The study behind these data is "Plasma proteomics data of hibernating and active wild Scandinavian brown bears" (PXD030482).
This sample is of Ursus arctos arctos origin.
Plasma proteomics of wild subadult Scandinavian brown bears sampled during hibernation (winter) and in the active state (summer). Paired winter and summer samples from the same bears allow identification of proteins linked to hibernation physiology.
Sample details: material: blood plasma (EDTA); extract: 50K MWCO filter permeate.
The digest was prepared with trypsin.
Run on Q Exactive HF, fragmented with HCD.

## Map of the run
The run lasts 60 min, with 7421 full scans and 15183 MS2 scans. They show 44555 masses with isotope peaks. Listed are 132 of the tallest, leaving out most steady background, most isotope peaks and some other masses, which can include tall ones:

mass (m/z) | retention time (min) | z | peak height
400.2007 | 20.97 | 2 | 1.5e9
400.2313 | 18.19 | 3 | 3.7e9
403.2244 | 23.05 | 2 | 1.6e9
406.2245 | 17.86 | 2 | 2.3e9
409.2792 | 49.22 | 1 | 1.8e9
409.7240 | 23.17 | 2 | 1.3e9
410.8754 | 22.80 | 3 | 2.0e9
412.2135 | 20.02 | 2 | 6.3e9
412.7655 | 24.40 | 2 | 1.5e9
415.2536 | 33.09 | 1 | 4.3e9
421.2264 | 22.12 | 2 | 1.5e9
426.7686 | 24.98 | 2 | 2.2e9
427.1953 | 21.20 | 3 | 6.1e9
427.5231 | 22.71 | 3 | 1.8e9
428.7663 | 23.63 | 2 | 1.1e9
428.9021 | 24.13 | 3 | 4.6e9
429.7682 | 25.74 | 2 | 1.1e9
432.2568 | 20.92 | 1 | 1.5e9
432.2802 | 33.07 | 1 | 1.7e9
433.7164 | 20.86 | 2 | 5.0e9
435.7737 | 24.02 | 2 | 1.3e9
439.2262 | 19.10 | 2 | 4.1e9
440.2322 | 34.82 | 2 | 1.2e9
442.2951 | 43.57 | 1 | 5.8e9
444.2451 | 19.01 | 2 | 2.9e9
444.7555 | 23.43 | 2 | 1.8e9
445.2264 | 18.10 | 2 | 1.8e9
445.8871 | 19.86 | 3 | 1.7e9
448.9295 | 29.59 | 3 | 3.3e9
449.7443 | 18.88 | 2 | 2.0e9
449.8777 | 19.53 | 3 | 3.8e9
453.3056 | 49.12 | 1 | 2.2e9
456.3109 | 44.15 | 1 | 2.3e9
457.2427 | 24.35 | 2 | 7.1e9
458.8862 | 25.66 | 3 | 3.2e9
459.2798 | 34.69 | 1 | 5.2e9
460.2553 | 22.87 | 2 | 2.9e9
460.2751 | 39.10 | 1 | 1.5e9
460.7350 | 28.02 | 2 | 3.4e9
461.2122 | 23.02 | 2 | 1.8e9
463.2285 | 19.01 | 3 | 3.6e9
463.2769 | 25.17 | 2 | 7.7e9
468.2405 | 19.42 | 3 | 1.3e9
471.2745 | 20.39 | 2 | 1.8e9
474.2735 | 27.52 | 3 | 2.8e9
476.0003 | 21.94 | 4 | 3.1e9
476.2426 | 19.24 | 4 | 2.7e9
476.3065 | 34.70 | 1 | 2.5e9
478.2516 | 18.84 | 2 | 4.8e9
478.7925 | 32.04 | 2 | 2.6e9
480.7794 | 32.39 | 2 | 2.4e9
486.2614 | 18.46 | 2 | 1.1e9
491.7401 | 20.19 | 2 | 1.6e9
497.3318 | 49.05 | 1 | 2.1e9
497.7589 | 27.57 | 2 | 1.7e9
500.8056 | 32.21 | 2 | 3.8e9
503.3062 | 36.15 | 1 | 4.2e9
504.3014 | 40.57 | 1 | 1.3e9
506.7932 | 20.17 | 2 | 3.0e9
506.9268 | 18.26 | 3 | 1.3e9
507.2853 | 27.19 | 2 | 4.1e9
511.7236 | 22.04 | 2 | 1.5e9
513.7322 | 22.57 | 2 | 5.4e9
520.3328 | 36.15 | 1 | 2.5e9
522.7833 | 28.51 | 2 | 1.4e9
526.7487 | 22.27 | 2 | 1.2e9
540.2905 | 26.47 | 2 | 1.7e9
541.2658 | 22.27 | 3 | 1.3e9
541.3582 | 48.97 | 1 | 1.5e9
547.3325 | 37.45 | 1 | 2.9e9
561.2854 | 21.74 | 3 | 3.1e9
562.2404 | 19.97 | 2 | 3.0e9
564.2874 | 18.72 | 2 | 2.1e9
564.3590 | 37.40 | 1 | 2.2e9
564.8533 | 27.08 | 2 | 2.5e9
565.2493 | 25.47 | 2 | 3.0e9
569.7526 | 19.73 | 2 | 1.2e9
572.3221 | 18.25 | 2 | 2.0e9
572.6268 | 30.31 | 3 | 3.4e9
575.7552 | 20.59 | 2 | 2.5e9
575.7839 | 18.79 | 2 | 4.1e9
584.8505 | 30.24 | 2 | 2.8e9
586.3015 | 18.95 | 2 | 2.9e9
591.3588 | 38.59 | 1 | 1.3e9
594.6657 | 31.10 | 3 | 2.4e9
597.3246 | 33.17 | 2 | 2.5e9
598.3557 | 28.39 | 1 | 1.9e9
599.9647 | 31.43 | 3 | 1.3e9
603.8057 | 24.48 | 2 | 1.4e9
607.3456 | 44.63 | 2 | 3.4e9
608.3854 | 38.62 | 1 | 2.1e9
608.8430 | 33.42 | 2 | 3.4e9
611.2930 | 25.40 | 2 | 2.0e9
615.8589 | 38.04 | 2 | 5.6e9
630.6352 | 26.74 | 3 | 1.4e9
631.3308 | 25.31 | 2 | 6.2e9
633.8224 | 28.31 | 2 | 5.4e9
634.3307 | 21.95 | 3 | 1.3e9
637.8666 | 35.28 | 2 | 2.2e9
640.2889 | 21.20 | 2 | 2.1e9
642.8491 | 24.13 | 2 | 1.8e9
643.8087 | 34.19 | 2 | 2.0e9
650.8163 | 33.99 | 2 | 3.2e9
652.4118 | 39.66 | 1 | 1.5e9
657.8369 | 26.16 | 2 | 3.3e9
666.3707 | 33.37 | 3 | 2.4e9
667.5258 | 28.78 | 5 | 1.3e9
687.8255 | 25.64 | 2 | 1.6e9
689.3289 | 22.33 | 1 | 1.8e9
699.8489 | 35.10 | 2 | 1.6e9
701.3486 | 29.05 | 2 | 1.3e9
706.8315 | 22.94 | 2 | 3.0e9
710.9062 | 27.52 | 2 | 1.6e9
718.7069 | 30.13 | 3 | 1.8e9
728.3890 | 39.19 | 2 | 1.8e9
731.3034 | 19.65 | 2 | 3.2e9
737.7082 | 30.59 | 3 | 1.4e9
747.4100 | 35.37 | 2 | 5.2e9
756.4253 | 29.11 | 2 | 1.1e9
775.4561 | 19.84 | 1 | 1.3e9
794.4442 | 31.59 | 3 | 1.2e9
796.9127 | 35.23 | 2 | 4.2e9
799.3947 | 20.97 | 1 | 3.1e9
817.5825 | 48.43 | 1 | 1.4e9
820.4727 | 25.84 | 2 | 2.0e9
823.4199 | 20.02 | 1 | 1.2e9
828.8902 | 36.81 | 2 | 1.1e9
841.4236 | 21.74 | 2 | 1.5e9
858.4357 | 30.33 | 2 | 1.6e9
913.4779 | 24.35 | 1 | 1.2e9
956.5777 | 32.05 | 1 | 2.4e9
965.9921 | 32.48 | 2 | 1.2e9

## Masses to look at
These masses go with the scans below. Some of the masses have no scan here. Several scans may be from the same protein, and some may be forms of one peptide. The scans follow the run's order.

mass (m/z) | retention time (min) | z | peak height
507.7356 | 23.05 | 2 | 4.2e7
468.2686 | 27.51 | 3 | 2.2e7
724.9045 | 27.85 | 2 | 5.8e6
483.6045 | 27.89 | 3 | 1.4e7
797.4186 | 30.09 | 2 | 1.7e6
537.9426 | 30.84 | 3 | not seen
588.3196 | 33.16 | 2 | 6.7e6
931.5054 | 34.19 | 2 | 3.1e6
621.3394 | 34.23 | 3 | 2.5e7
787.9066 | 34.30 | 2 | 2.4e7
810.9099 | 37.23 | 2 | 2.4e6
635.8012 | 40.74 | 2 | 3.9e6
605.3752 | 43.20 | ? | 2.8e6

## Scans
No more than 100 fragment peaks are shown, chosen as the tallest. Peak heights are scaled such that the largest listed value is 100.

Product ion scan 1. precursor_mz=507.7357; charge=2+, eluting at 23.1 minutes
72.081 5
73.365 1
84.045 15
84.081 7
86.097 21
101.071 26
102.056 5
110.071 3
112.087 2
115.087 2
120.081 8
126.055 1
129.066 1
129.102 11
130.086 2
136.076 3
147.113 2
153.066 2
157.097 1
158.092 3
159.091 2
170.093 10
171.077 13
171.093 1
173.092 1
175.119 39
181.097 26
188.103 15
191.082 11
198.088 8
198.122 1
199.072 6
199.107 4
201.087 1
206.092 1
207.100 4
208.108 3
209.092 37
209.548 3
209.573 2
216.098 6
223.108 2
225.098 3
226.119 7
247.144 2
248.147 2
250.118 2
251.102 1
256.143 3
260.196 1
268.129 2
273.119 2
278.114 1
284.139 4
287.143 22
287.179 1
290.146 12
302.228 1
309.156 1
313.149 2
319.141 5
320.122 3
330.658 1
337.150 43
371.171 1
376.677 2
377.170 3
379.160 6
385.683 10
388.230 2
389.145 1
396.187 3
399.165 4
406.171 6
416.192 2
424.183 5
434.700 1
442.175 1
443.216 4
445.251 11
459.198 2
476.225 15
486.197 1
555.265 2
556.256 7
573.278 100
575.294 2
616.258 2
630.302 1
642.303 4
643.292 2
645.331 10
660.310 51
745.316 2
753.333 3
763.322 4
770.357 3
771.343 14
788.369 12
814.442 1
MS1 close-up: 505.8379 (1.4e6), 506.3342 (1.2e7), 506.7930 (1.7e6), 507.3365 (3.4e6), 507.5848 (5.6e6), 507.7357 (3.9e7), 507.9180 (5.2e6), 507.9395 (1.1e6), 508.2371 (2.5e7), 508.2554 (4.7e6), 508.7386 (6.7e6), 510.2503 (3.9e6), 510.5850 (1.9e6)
Candidate: EPQSPWDR (secure)
From: Apolipoprotein A-I (APOA1, A0A452S0P0, Ursus americanus)
Annotation: imm E-H2O at 84.045 | imm Q at 101.071 | a1 at 102.056 | imm R-NH3 at 112.087 | y1-NH3 at 158.092 | imm W at 159.091 | y1 at 175.119 | int QS-CO at 188.103 | int QS-H2O at 198.088 | int PQ-CO at 198.122 | a2 at 199.107 | b2-H2O at 209.092 | int QS at 216.098 | int PQ at 226.119 | int PW-CO at 256.143 | y2-NH3 at 273.119 | int PW at 284.139 | y4(2+) at 287.143 | y2 at 290.146 | int PQS at 313.149 | y5(2+) at 330.658 | b3-H2O at 337.150 | int SPW at 371.171 | y6-H2O(2+) at 385.683 | int PWD at 399.165 | b4-H2O at 424.183 | y7-NH3(2+) at 434.700 | y7(2+) at 443.216 | y3-NH3 at 459.198 | y3 at 476.225 | int SPWD at 486.197 | y4-H2O at 555.265 | y4-NH3 at 556.256 | y4 at 573.278 | y5-H2O at 642.303 | y5 at 660.310 | y6-H2O at 770.357 | y6-NH3 at 771.343 | y6 at 788.369

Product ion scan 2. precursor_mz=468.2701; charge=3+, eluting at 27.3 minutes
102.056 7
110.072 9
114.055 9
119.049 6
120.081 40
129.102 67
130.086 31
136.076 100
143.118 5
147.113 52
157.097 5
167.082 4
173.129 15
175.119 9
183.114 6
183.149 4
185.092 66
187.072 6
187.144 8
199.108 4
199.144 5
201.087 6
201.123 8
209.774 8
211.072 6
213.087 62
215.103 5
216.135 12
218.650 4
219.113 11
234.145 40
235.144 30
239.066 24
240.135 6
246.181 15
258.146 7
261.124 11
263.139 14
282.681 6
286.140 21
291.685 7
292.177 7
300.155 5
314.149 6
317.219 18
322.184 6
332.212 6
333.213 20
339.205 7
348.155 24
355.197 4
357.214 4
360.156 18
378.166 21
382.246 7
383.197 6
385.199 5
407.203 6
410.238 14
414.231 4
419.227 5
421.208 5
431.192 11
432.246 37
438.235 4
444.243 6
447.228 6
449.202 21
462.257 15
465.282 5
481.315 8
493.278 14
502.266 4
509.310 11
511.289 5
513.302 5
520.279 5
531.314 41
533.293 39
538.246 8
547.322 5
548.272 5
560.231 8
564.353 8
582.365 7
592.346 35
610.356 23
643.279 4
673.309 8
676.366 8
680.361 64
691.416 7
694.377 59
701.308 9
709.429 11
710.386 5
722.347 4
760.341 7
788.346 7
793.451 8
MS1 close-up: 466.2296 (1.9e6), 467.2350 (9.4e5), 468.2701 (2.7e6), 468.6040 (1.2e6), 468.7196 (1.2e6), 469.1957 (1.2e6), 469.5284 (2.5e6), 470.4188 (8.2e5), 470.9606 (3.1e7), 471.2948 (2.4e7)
Candidate: VKD[Dehydrated]LATVYVDAVK (favoured); else VKDLAT[Dehydrated]VYVDAVK (outside chance)
From: Apolipoprotein A-I (APOA1, A0A452S0P0, Ursus americanus)
Annotation for the first candidate: y1-H2O at 129.102 | y1-NH3 at 130.086 | imm Y at 136.076 | y1 at 147.113 | y2 at 246.181 | int VDA at 286.140 | y3 at 317.219 | int KD[Dehydrated]L at 339.205 | int YVD at 378.166 | int KD[Dehydrated]LA at 410.238 | y4-H2O at 414.231 | y4 at 432.246 | int YVDA at 449.202 | a5 at 481.315 | b5 at 509.310 | y5-H2O at 513.302 | y5 at 531.314 | a6 at 582.365 | b6-H2O at 592.346 | b6 at 610.356 | y6-H2O at 676.366 | b7-H2O at 691.416 | y6 at 694.377 | b7 at 709.429 | y7 at 793.451

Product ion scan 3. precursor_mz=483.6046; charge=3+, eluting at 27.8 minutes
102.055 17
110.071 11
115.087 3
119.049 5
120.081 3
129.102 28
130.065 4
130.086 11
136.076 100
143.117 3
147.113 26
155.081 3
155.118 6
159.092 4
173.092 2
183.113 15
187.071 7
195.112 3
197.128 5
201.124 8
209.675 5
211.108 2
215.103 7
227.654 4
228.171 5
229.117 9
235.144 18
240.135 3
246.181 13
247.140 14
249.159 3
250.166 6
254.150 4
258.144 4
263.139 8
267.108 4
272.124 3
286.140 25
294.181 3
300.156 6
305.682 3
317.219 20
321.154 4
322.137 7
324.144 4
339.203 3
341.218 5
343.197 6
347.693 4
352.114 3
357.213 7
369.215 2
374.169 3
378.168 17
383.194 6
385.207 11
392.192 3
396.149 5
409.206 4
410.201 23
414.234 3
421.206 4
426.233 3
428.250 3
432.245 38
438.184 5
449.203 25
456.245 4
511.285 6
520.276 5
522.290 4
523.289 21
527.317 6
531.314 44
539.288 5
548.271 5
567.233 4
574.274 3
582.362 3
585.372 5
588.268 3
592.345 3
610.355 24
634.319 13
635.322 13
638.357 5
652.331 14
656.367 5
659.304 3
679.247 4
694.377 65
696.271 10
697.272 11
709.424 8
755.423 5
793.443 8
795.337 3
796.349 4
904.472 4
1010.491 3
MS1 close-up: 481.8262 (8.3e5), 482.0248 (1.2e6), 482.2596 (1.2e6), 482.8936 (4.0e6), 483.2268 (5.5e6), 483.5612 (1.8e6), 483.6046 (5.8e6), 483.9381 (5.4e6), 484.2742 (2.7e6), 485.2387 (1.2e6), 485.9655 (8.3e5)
Candidate: VKDLAT[Formyl]VYVDAVK (probable)
From: Apolipoprotein A-I (APOA1, A0A452S0P0, Ursus americanus)
Annotation: y1-H2O at 129.102 | y1-NH3 at 130.086 | imm Y at 136.076 | y1 at 147.113 | b2 at 228.171 | y2 at 246.181 | int VDA at 286.140 | int DLA at 300.156 | y3 at 317.219 | b3 at 343.197 | y6(2+) at 347.693 | int KDL at 357.213 | b7-H2O(2+) at 369.215 | int YVD at 378.168 | int VDAV at 385.207 | y4-H2O at 414.234 | int KDLA at 428.250 | y4 at 432.245 | int YVDA at 449.203 | b5 at 527.317 | y5 at 531.314 | b6-H2O at 638.357 | b6 at 656.367 | y6 at 694.377 | b7 at 755.423 | y7 at 793.443 | y8-H2O at 904.472

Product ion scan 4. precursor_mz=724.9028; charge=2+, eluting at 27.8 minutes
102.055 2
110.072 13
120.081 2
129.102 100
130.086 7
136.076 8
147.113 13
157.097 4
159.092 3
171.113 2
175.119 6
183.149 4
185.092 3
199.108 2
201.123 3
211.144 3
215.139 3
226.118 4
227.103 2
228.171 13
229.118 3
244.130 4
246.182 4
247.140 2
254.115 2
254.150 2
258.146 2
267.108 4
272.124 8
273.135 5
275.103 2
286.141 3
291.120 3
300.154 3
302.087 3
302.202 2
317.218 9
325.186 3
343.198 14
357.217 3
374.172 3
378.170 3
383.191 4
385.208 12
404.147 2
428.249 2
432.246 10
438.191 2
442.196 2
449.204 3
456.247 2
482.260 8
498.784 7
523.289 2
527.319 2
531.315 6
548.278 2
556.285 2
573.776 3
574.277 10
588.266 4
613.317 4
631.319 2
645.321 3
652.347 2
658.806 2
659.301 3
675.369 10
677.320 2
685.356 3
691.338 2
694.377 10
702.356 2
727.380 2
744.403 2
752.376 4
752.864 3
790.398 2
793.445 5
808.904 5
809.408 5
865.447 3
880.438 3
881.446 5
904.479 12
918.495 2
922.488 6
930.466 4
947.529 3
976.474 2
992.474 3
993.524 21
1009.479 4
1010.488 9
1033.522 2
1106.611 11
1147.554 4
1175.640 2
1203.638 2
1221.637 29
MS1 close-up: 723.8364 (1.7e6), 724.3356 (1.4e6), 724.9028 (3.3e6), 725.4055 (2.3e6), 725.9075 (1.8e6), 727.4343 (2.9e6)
The same neutral mass as scan 3, in a different charge state and at about the same time. Shared peaks include that scan's b5, y1, y2, y3, y4, y5, y6 and y7.
Candidate: VKDLAT[Formyl]VYVDAVK (probable)
From: Apolipoprotein A-I (APOA1, A0A452S0P0, Ursus americanus)
Annotation: y1-H2O at 129.102 | y1-NH3 at 130.086 | imm Y at 136.076 | y1 at 147.113 | b2-NH3 at 211.144 | b2 at 228.171 | y2 at 246.182 | int VDA at 286.141 | int DLA at 300.154 | y3 at 317.218 | b3-H2O at 325.186 | b3 at 343.198 | int VDAV at 385.208 | int KDLA at 428.249 | y4 at 432.246 | int YVDA at 449.204 | b5 at 527.319 | y5 at 531.315 | y12(2+) at 675.369 | y6 at 694.377 | y7 at 793.445 | y8-H2O at 904.479 | b8 at 918.495 | y8 at 922.488 | y9 at 993.524 | y10 at 1106.611 | b11 at 1203.638 | y11 at 1221.637

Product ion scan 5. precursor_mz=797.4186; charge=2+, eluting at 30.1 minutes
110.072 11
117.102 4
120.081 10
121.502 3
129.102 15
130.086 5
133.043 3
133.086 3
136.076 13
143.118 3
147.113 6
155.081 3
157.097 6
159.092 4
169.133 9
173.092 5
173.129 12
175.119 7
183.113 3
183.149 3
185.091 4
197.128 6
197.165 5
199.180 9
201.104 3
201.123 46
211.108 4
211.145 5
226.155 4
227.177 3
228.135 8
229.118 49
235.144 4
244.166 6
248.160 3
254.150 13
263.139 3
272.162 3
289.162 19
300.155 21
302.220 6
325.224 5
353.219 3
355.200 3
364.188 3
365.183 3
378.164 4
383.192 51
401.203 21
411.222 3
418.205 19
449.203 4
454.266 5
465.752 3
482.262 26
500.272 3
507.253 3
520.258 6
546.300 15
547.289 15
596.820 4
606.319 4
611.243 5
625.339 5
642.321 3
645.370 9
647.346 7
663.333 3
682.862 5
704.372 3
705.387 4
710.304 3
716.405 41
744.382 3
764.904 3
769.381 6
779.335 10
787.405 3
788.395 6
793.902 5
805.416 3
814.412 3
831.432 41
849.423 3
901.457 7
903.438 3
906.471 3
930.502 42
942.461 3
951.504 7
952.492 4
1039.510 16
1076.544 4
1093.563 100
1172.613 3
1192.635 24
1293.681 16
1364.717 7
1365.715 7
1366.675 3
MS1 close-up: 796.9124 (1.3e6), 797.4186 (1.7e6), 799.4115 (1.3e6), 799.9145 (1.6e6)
Candidate: DLATVYVDAVKEGGR at M+1 (secure)
From: Apolipoprotein A-I (APOA1, A0A452S0P0, Ursus americanus)
Annotation: imm Y at 136.076 | int AT-H2O at 155.081 | int AT at 173.092 | y1 at 175.119 | a2 at 201.123 | b2-H2O at 211.108 | b2 at 229.118 | int VY-CO at 235.144 | int VY at 263.139 | a3 at 272.162 | y3 at 289.162 | b3 at 300.155 | int TVY at 364.188 | int YVD at 378.164 | b4-H2O at 383.192 | b4 at 401.203 | y4 at 418.205 | int YVDA at 449.203 | y9(2+) at 465.752 | b5-H2O at 482.262 | b5 at 500.272 | y5 at 546.300 | y10(2+) at 547.289 | y11(2+) at 596.820 | y6 at 645.370 | y12(2+) at 647.346 | b6 at 663.333 | y13(2+) at 682.862 | y7 at 716.405 | y8-NH3 at 814.412 | y8 at 831.432 | y9 at 930.502 | y10-NH3 at 1076.544 | y10 at 1093.563 | y11 at 1192.635 | y12 at 1293.681 | y13 at 1364.717 | y13 13C at 1365.715

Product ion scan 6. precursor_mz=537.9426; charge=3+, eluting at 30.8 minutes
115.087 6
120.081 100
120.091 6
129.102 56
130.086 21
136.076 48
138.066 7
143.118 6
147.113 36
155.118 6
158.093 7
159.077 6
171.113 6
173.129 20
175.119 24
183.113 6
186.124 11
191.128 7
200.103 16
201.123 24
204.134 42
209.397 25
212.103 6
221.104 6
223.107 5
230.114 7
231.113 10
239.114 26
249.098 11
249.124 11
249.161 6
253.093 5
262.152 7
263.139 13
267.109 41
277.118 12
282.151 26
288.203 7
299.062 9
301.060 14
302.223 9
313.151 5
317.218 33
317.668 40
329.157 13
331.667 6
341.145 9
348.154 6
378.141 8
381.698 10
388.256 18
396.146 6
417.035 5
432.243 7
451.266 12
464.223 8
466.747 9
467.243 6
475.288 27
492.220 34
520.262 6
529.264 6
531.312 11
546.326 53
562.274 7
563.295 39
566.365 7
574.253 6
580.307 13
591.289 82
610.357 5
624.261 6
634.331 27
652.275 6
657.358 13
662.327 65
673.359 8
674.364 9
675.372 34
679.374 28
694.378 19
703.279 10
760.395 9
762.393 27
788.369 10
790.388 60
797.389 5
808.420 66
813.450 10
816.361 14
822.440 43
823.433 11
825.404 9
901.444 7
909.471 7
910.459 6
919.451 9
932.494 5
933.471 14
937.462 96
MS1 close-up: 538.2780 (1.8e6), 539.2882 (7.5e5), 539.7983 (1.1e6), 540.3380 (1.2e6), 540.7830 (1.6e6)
Candidate: GRDYVAQFEASALGK (secure)
From: Apolipoprotein A-I (APOA1, A0A452S0P0, Ursus americanus)
Annotation: imm F at 120.081 | y1-H2O at 129.102 | y1-NH3 at 130.086 | imm Y at 136.076 | int VA-CO at 143.118 | y1 at 147.113 | int AS at 159.077 | int VA at 171.113 | y2-H2O at 186.124 | int AQ at 200.103 | y2 at 204.134 | int ASA-H2O at 212.103 | int ASA at 230.114 | int FE-CO at 249.124 | int YV at 263.139 | int FE at 277.118 | y3 at 317.218 | b3 at 329.157 | b6(2+) at 331.667 | int FEA at 348.154 | y4 at 388.256 | a4 at 464.223 | y9-H2O(2+) at 466.747 | y9-NH3(2+) at 467.243 | y5 at 475.288 | b4 at 492.220 | y6 at 546.326 | a5 at 563.295 | b5 at 591.289 | a6 at 634.331 | y7-H2O at 657.358 | b6 at 662.327 | y7 at 675.372 | a7 at 762.393 | b7 at 790.388 | y8 at 822.440 | b8-H2O at 919.451 | y9-NH3 at 933.471 | b8 at 937.462

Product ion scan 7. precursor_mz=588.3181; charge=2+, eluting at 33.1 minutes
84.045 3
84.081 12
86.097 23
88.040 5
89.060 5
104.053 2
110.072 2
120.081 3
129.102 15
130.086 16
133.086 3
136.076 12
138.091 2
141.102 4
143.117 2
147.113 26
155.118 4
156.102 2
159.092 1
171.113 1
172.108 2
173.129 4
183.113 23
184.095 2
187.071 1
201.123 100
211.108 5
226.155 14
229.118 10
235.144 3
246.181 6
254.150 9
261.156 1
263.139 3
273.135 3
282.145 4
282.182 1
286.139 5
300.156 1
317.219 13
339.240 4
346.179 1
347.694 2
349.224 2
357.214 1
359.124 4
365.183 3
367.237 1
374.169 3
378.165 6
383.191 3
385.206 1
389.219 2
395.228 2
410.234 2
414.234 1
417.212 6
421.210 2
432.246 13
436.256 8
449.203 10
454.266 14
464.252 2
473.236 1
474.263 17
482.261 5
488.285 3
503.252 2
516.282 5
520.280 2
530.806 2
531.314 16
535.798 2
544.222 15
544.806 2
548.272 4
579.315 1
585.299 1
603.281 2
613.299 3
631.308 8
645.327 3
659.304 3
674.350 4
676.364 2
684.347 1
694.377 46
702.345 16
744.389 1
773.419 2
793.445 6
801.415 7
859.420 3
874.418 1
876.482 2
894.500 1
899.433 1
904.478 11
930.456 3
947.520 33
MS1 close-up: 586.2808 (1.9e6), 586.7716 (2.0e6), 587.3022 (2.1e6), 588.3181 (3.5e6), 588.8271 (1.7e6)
Compared with scan 4, this peptide measures about 273.17 Da lighter. Shared peaks include scan 4's y1, y2, y3, y4, y5, y6 and y7. Shifted by that mass: that scan's b8 to 645.327 (b6 here), b11 to 930.456 (b9 here).
Candidate: DLAT[Dehydrated]VYVDAVK (probable)
From: Apolipoprotein A-I (APOA1, A0A452S0P0, Ursus americanus)
Annotation: imm K-NH3 at 84.081 | imm L/I at 86.097 | a1 at 88.040 | y1-H2O at 129.102 | y1-NH3 at 130.086 | imm Y at 136.076 | int AV-CO at 143.117 | y1 at 147.113 | int T[Dehydrated]V-CO at 155.118 | int AV at 171.113 | int T[Dehydrated]V at 183.113 | int DA at 187.071 | a2 at 201.123 | b2-H2O at 211.108 | b2 at 229.118 | int VY-CO at 235.144 | y2 at 246.181 | int AT[Dehydrated]V at 254.150 | int VY at 263.139 | b3-H2O at 282.145 | int VDA at 286.139 | b3 at 300.156 | y3 at 317.219 | int T[Dehydrated]VY at 346.179 | y6(2+) at 347.694 | b4-H2O at 365.183 | int LAT[Dehydrated]V at 367.237 | int YVD at 378.165 | b4 at 383.191 | int VDAV at 385.206 | y4-H2O at 414.234 | int AT[Dehydrated]VY at 417.212 | y4 at 432.246 | int YVDA at 449.203 | a5 at 454.266 | b5-H2O at 464.252 | y9(2+) at 474.263 | b5 at 482.261 | y10(2+) at 530.806 | y5 at 531.314 | p-H2O(2+) at 579.315 | b6 at 645.327 | y6-H2O at 676.364 | y6 at 694.377 | b7 at 744.389 | y7 at 793.445 | b8 at 859.420 | y8 at 876.482 | b9 at 930.456 | y9 at 947.520

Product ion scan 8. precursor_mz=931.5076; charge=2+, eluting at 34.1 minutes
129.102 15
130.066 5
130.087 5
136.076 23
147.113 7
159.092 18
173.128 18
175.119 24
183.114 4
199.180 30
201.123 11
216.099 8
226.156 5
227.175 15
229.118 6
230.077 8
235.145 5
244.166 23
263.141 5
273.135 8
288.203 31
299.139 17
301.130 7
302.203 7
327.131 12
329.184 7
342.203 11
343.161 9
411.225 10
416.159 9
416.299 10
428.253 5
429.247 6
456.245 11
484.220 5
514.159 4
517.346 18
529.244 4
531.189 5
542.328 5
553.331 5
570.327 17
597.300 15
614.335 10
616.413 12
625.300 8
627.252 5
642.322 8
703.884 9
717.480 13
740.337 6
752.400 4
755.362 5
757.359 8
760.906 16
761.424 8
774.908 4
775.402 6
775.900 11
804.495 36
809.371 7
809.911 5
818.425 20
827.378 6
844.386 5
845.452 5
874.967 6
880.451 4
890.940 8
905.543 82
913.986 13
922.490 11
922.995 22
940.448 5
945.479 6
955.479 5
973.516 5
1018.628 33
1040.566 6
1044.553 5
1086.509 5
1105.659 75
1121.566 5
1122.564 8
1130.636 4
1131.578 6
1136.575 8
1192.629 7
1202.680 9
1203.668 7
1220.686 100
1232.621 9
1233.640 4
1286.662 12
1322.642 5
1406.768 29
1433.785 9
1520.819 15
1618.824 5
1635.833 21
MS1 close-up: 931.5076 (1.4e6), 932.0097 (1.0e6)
Candidate: LLDNWDSLTSTVTKLR (secure)
From: Apolipoprotein A-I (APOA1, A0A452S0P0, Ursus americanus)
Annotation: imm W at 159.092 | int SL-CO at 173.128 | y1 at 175.119 | int SL-H2O at 183.114 | a2 at 199.180 | int SL at 201.123 | b2 at 227.175 | int LD at 229.118 | int DN at 230.077 | int NW-CO at 273.135 | y2 at 288.203 | int NW at 301.130 | b3 at 342.203 | int LDN at 343.161 | int DNW at 416.159 | y3 at 416.299 | a4 at 428.253 | b4 at 456.245 | y4 at 517.346 | int LDNW at 529.244 | y10(2+) at 553.331 | a5 at 614.335 | y5 at 616.413 | b5-NH3 at 625.300 | b5 at 642.322 | y12(2+) at 703.884 | y13-NH3(2+) at 752.400 | b6 at 757.359 | y13(2+) at 760.906 | y7 at 804.495 | y14-NH3(2+) at 809.911 | y14(2+) at 818.425 | b7 at 844.386 | y15(2+) at 874.967 | y8 at 905.543 | p-H2O(2+) at 922.490 | p-NH3(2+) at 922.995 | b8-NH3 at 940.448 | y9 at 1018.628 | y10 at 1105.659 | y11-H2O at 1202.680 | y11-NH3 at 1203.668 | y11 at 1220.686 | y12 at 1406.768 | y13 at 1520.819 | y14-NH3 at 1618.824 | y14 at 1635.833

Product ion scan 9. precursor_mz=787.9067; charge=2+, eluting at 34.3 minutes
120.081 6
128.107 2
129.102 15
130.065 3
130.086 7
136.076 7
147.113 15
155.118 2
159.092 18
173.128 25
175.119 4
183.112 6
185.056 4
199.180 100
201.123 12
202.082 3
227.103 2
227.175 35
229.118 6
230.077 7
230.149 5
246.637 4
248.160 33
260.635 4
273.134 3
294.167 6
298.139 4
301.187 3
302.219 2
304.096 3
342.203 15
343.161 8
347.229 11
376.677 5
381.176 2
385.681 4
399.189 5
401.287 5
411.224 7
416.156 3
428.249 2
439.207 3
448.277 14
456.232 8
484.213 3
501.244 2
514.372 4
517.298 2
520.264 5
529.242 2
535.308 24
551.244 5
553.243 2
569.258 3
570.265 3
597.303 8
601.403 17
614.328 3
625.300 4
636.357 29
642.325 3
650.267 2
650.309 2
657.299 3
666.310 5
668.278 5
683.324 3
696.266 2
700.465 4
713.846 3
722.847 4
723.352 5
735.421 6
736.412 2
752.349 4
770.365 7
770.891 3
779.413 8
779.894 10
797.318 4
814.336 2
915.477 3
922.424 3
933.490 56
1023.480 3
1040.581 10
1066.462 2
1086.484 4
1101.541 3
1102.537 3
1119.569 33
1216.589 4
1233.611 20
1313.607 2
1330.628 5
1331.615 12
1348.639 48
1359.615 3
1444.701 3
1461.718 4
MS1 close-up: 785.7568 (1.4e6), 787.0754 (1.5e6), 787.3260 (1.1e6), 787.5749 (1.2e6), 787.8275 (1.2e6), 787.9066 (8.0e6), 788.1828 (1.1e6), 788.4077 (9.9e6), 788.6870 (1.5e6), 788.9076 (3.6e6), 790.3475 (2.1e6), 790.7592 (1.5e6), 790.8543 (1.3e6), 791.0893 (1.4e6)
Against scan 8, the neutral mass is about 287.20 Da lighter. The peaks in common include scan 8's b2, b3 and b5. Shifted by that mass: that scan's y11 to 933.490 (y9 here), y12 to 1119.569 (y10 here), y13 to 1233.611 (y11 here), y14 to 1348.639 (y12 here).
Candidate: LLDNWD[Dehydrated]SLTSTVTK (uncertain); else LLDNWDS[Dehydrated]LTSTVTK (outside chance)
From: Apolipoprotein A-I (APOA1, A0A452S0P0, Ursus americanus)
Annotation for the first candidate: y1-H2O at 129.102 | y1-NH3 at 130.086 | y1 at 147.113 | imm W at 159.092 | int SL-CO at 173.128 | int SL-H2O at 183.112 | int D[Dehydrated]S at 185.056 | a2 at 199.180 | int SL at 201.123 | int DN-CO at 202.082 | b2 at 227.175 | int LD at 229.118 | int DN at 230.077 | y2-H2O at 230.149 | y2 at 248.160 | int D[Dehydrated]SL at 298.139 | b3 at 342.203 | int LDN at 343.161 | y3 at 347.229 | int D[Dehydrated]SLT at 399.189 | int DNW at 416.156 | y4 at 448.277 | y5-H2O at 517.298 | int LDNW at 529.242 | y5 at 535.308 | a5 at 614.328 | b5-NH3 at 625.300 | y6 at 636.357 | b5 at 642.325 | y12-NH3(2+) at 666.310 | y13-NH3(2+) at 722.847 | y13-NH3(2+) 13C at 723.352 | y9-H2O at 915.477 | b8-NH3 at 922.424 | y9 at 933.490 | b9-NH3 at 1023.480 | y10-NH3 at 1102.537 | y10 at 1119.569 | y11-NH3 at 1216.589 | y11 at 1233.611 | y12-H2O at 1330.628 | y12-NH3 at 1331.615 | y12 at 1348.639 | y13-NH3 at 1444.701 | y13 at 1461.718

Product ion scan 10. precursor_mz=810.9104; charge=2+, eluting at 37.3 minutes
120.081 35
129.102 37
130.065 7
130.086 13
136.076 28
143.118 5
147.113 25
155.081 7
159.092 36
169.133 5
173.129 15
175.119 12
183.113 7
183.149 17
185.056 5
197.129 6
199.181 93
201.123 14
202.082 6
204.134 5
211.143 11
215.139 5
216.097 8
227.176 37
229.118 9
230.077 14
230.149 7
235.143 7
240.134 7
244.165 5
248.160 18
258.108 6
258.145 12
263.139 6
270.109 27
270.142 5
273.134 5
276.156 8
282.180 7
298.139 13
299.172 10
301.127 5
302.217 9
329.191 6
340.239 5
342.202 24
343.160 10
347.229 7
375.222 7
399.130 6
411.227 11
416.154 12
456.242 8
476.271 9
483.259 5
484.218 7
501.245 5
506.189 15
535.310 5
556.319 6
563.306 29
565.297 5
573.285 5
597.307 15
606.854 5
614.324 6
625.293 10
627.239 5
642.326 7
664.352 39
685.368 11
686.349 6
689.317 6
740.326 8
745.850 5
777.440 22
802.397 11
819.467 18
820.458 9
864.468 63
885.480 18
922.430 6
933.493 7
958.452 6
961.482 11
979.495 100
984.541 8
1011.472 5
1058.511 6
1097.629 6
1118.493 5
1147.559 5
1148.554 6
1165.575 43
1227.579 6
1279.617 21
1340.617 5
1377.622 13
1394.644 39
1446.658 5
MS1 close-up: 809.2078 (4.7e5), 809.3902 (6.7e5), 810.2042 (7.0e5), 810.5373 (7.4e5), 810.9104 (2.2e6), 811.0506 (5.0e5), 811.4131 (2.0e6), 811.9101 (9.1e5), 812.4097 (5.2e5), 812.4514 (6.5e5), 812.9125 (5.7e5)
Compared with scan 8, the neutral mass is about 241.19 Da lighter. The peaks in common include that scan's b2, b3, b4 and b5. Shifted by that mass: that scan's y7 to 563.306 (y5 here), y8 to 664.352 (y6 here), y9 to 777.440 (y7 here), y10 to 864.468 (y8 here), y11 to 979.495 (y9 here).
Candidate: LLDNWDSLTST[Formyl]VTK (uncertain); else LLDNWDSLTSTVT[Formyl]K (outside chance); else LLDNWDSLTS[Formyl]TVTK (outside chance)
From: Apolipoprotein A-I (APOA1, A0A452S0P0, Ursus americanus)
Annotation for the first candidate: y1-H2O at 129.102 | y1-NH3 at 130.086 | y1 at 147.113 | imm W at 159.092 | int SL-CO at 173.129 | int SL-H2O at 183.113 | int LT-H2O at 197.129 | a2 at 199.181 | int SL at 201.123 | int DN-CO at 202.082 | int LT at 215.139 | b2 at 227.176 | int LD at 229.118 | int DN at 230.077 | y2-H2O at 230.149 | y2 at 248.160 | int NW-CO at 273.134 | int NW at 301.127 | b3 at 342.202 | int LDN at 343.160 | y3 at 347.229 | int DNW at 416.154 | b4 at 456.242 | y4 at 476.271 | y5 at 563.306 | b5-NH3 at 625.293 | b5 at 642.326 | y6 at 664.352 | y12-NH3(2+) at 689.317 | b6-NH3 at 740.326 | y13-NH3(2+) at 745.850 | y7 at 777.440 | p-NH3(2+) at 802.397 | y8 at 864.468 | y9-H2O at 961.482 | y9 at 979.495 | b9 at 1058.511 | y10-H2O at 1147.559 | y10-NH3 at 1148.554 | y10 at 1165.575 | y11 at 1279.617 | y12-NH3 at 1377.622 | y12 at 1394.644

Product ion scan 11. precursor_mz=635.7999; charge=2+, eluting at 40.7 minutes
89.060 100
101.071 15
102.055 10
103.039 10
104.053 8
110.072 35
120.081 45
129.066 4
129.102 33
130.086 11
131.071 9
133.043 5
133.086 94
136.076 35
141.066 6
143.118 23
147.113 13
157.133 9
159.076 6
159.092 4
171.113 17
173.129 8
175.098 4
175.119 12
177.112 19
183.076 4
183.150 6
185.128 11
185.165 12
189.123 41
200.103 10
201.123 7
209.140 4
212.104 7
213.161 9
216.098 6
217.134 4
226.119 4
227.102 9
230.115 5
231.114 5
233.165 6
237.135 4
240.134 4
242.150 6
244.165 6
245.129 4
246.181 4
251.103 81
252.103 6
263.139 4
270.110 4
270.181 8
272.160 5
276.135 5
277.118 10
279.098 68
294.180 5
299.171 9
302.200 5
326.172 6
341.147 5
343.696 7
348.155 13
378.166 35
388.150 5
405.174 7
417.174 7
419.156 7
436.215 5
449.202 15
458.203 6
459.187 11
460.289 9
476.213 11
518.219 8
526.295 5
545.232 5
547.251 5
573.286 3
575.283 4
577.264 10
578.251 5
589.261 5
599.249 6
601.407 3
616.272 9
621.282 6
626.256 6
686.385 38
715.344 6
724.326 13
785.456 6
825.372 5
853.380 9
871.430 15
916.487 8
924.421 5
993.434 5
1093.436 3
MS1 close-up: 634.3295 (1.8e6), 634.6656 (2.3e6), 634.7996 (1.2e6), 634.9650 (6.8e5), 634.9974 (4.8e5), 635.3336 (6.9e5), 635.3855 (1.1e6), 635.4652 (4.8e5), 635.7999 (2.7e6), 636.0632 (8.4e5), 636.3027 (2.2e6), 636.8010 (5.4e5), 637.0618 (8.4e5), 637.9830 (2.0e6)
Candidate: DYVAQFEASALG (secure)
From: Apolipoprotein A-I (APOA1, A0A452S0P0, Ursus americanus)
Annotation: imm Q at 101.071 | imm E at 102.055 | imm F at 120.081 | imm Y at 136.076 | y2-H2O at 171.113 | y2 at 189.123 | int ASA-H2O at 212.104 | int ASA at 230.115 | y3-H2O at 242.150 | a2 at 251.103 | int SAL at 272.160 | b2 at 279.098 | int VAQ at 299.171 | int FEA at 348.155 | b3 at 378.166 | b4 at 449.202 | int AQFE at 476.213 | b5 at 577.264 | b6 at 724.326 | b7 at 853.380 | b8 at 924.421 | b9-H2O at 993.434

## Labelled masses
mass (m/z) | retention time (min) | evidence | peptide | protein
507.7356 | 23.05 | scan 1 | EPQSPWDR | APOA1
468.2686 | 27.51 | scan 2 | VKD[Dehydrated]LATVYVDAVK (site uncertain) | APOA1
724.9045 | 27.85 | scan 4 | VKDLAT[Formyl]VYVDAVK | APOA1
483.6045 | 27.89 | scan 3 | VKDLAT[Formyl]VYVDAVK | APOA1
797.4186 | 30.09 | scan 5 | DLATVYVDAVKEGGR at M+1 | APOA1
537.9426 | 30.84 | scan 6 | GRDYVAQFEASALGK | APOA1
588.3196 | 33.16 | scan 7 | DLAT[Dehydrated]VYVDAVK | APOA1
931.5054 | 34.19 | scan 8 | LLDNWDSLTSTVTKLR | APOA1
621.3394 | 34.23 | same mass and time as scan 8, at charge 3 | LLDNWDSLTSTVTKLR | APOA1
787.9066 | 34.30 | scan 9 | LLDNWD[Dehydrated]SLTSTVTK (site uncertain) | APOA1
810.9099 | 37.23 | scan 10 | LLDNWDSLTST[Formyl]VTK (site uncertain) | APOA1
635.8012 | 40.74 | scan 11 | DYVAQFEASALG | APOA1
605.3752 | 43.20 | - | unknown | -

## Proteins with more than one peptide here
- Scans 1, 2, 3, 4, 5, 6, 7, 8, 9, 10 and 11: 8 peptides of Apolipoprotein A-I (APOA1, A0A452S0P0, Ursus americanus). These scans cover residues 26-63 and 69-84 of its 266 residues.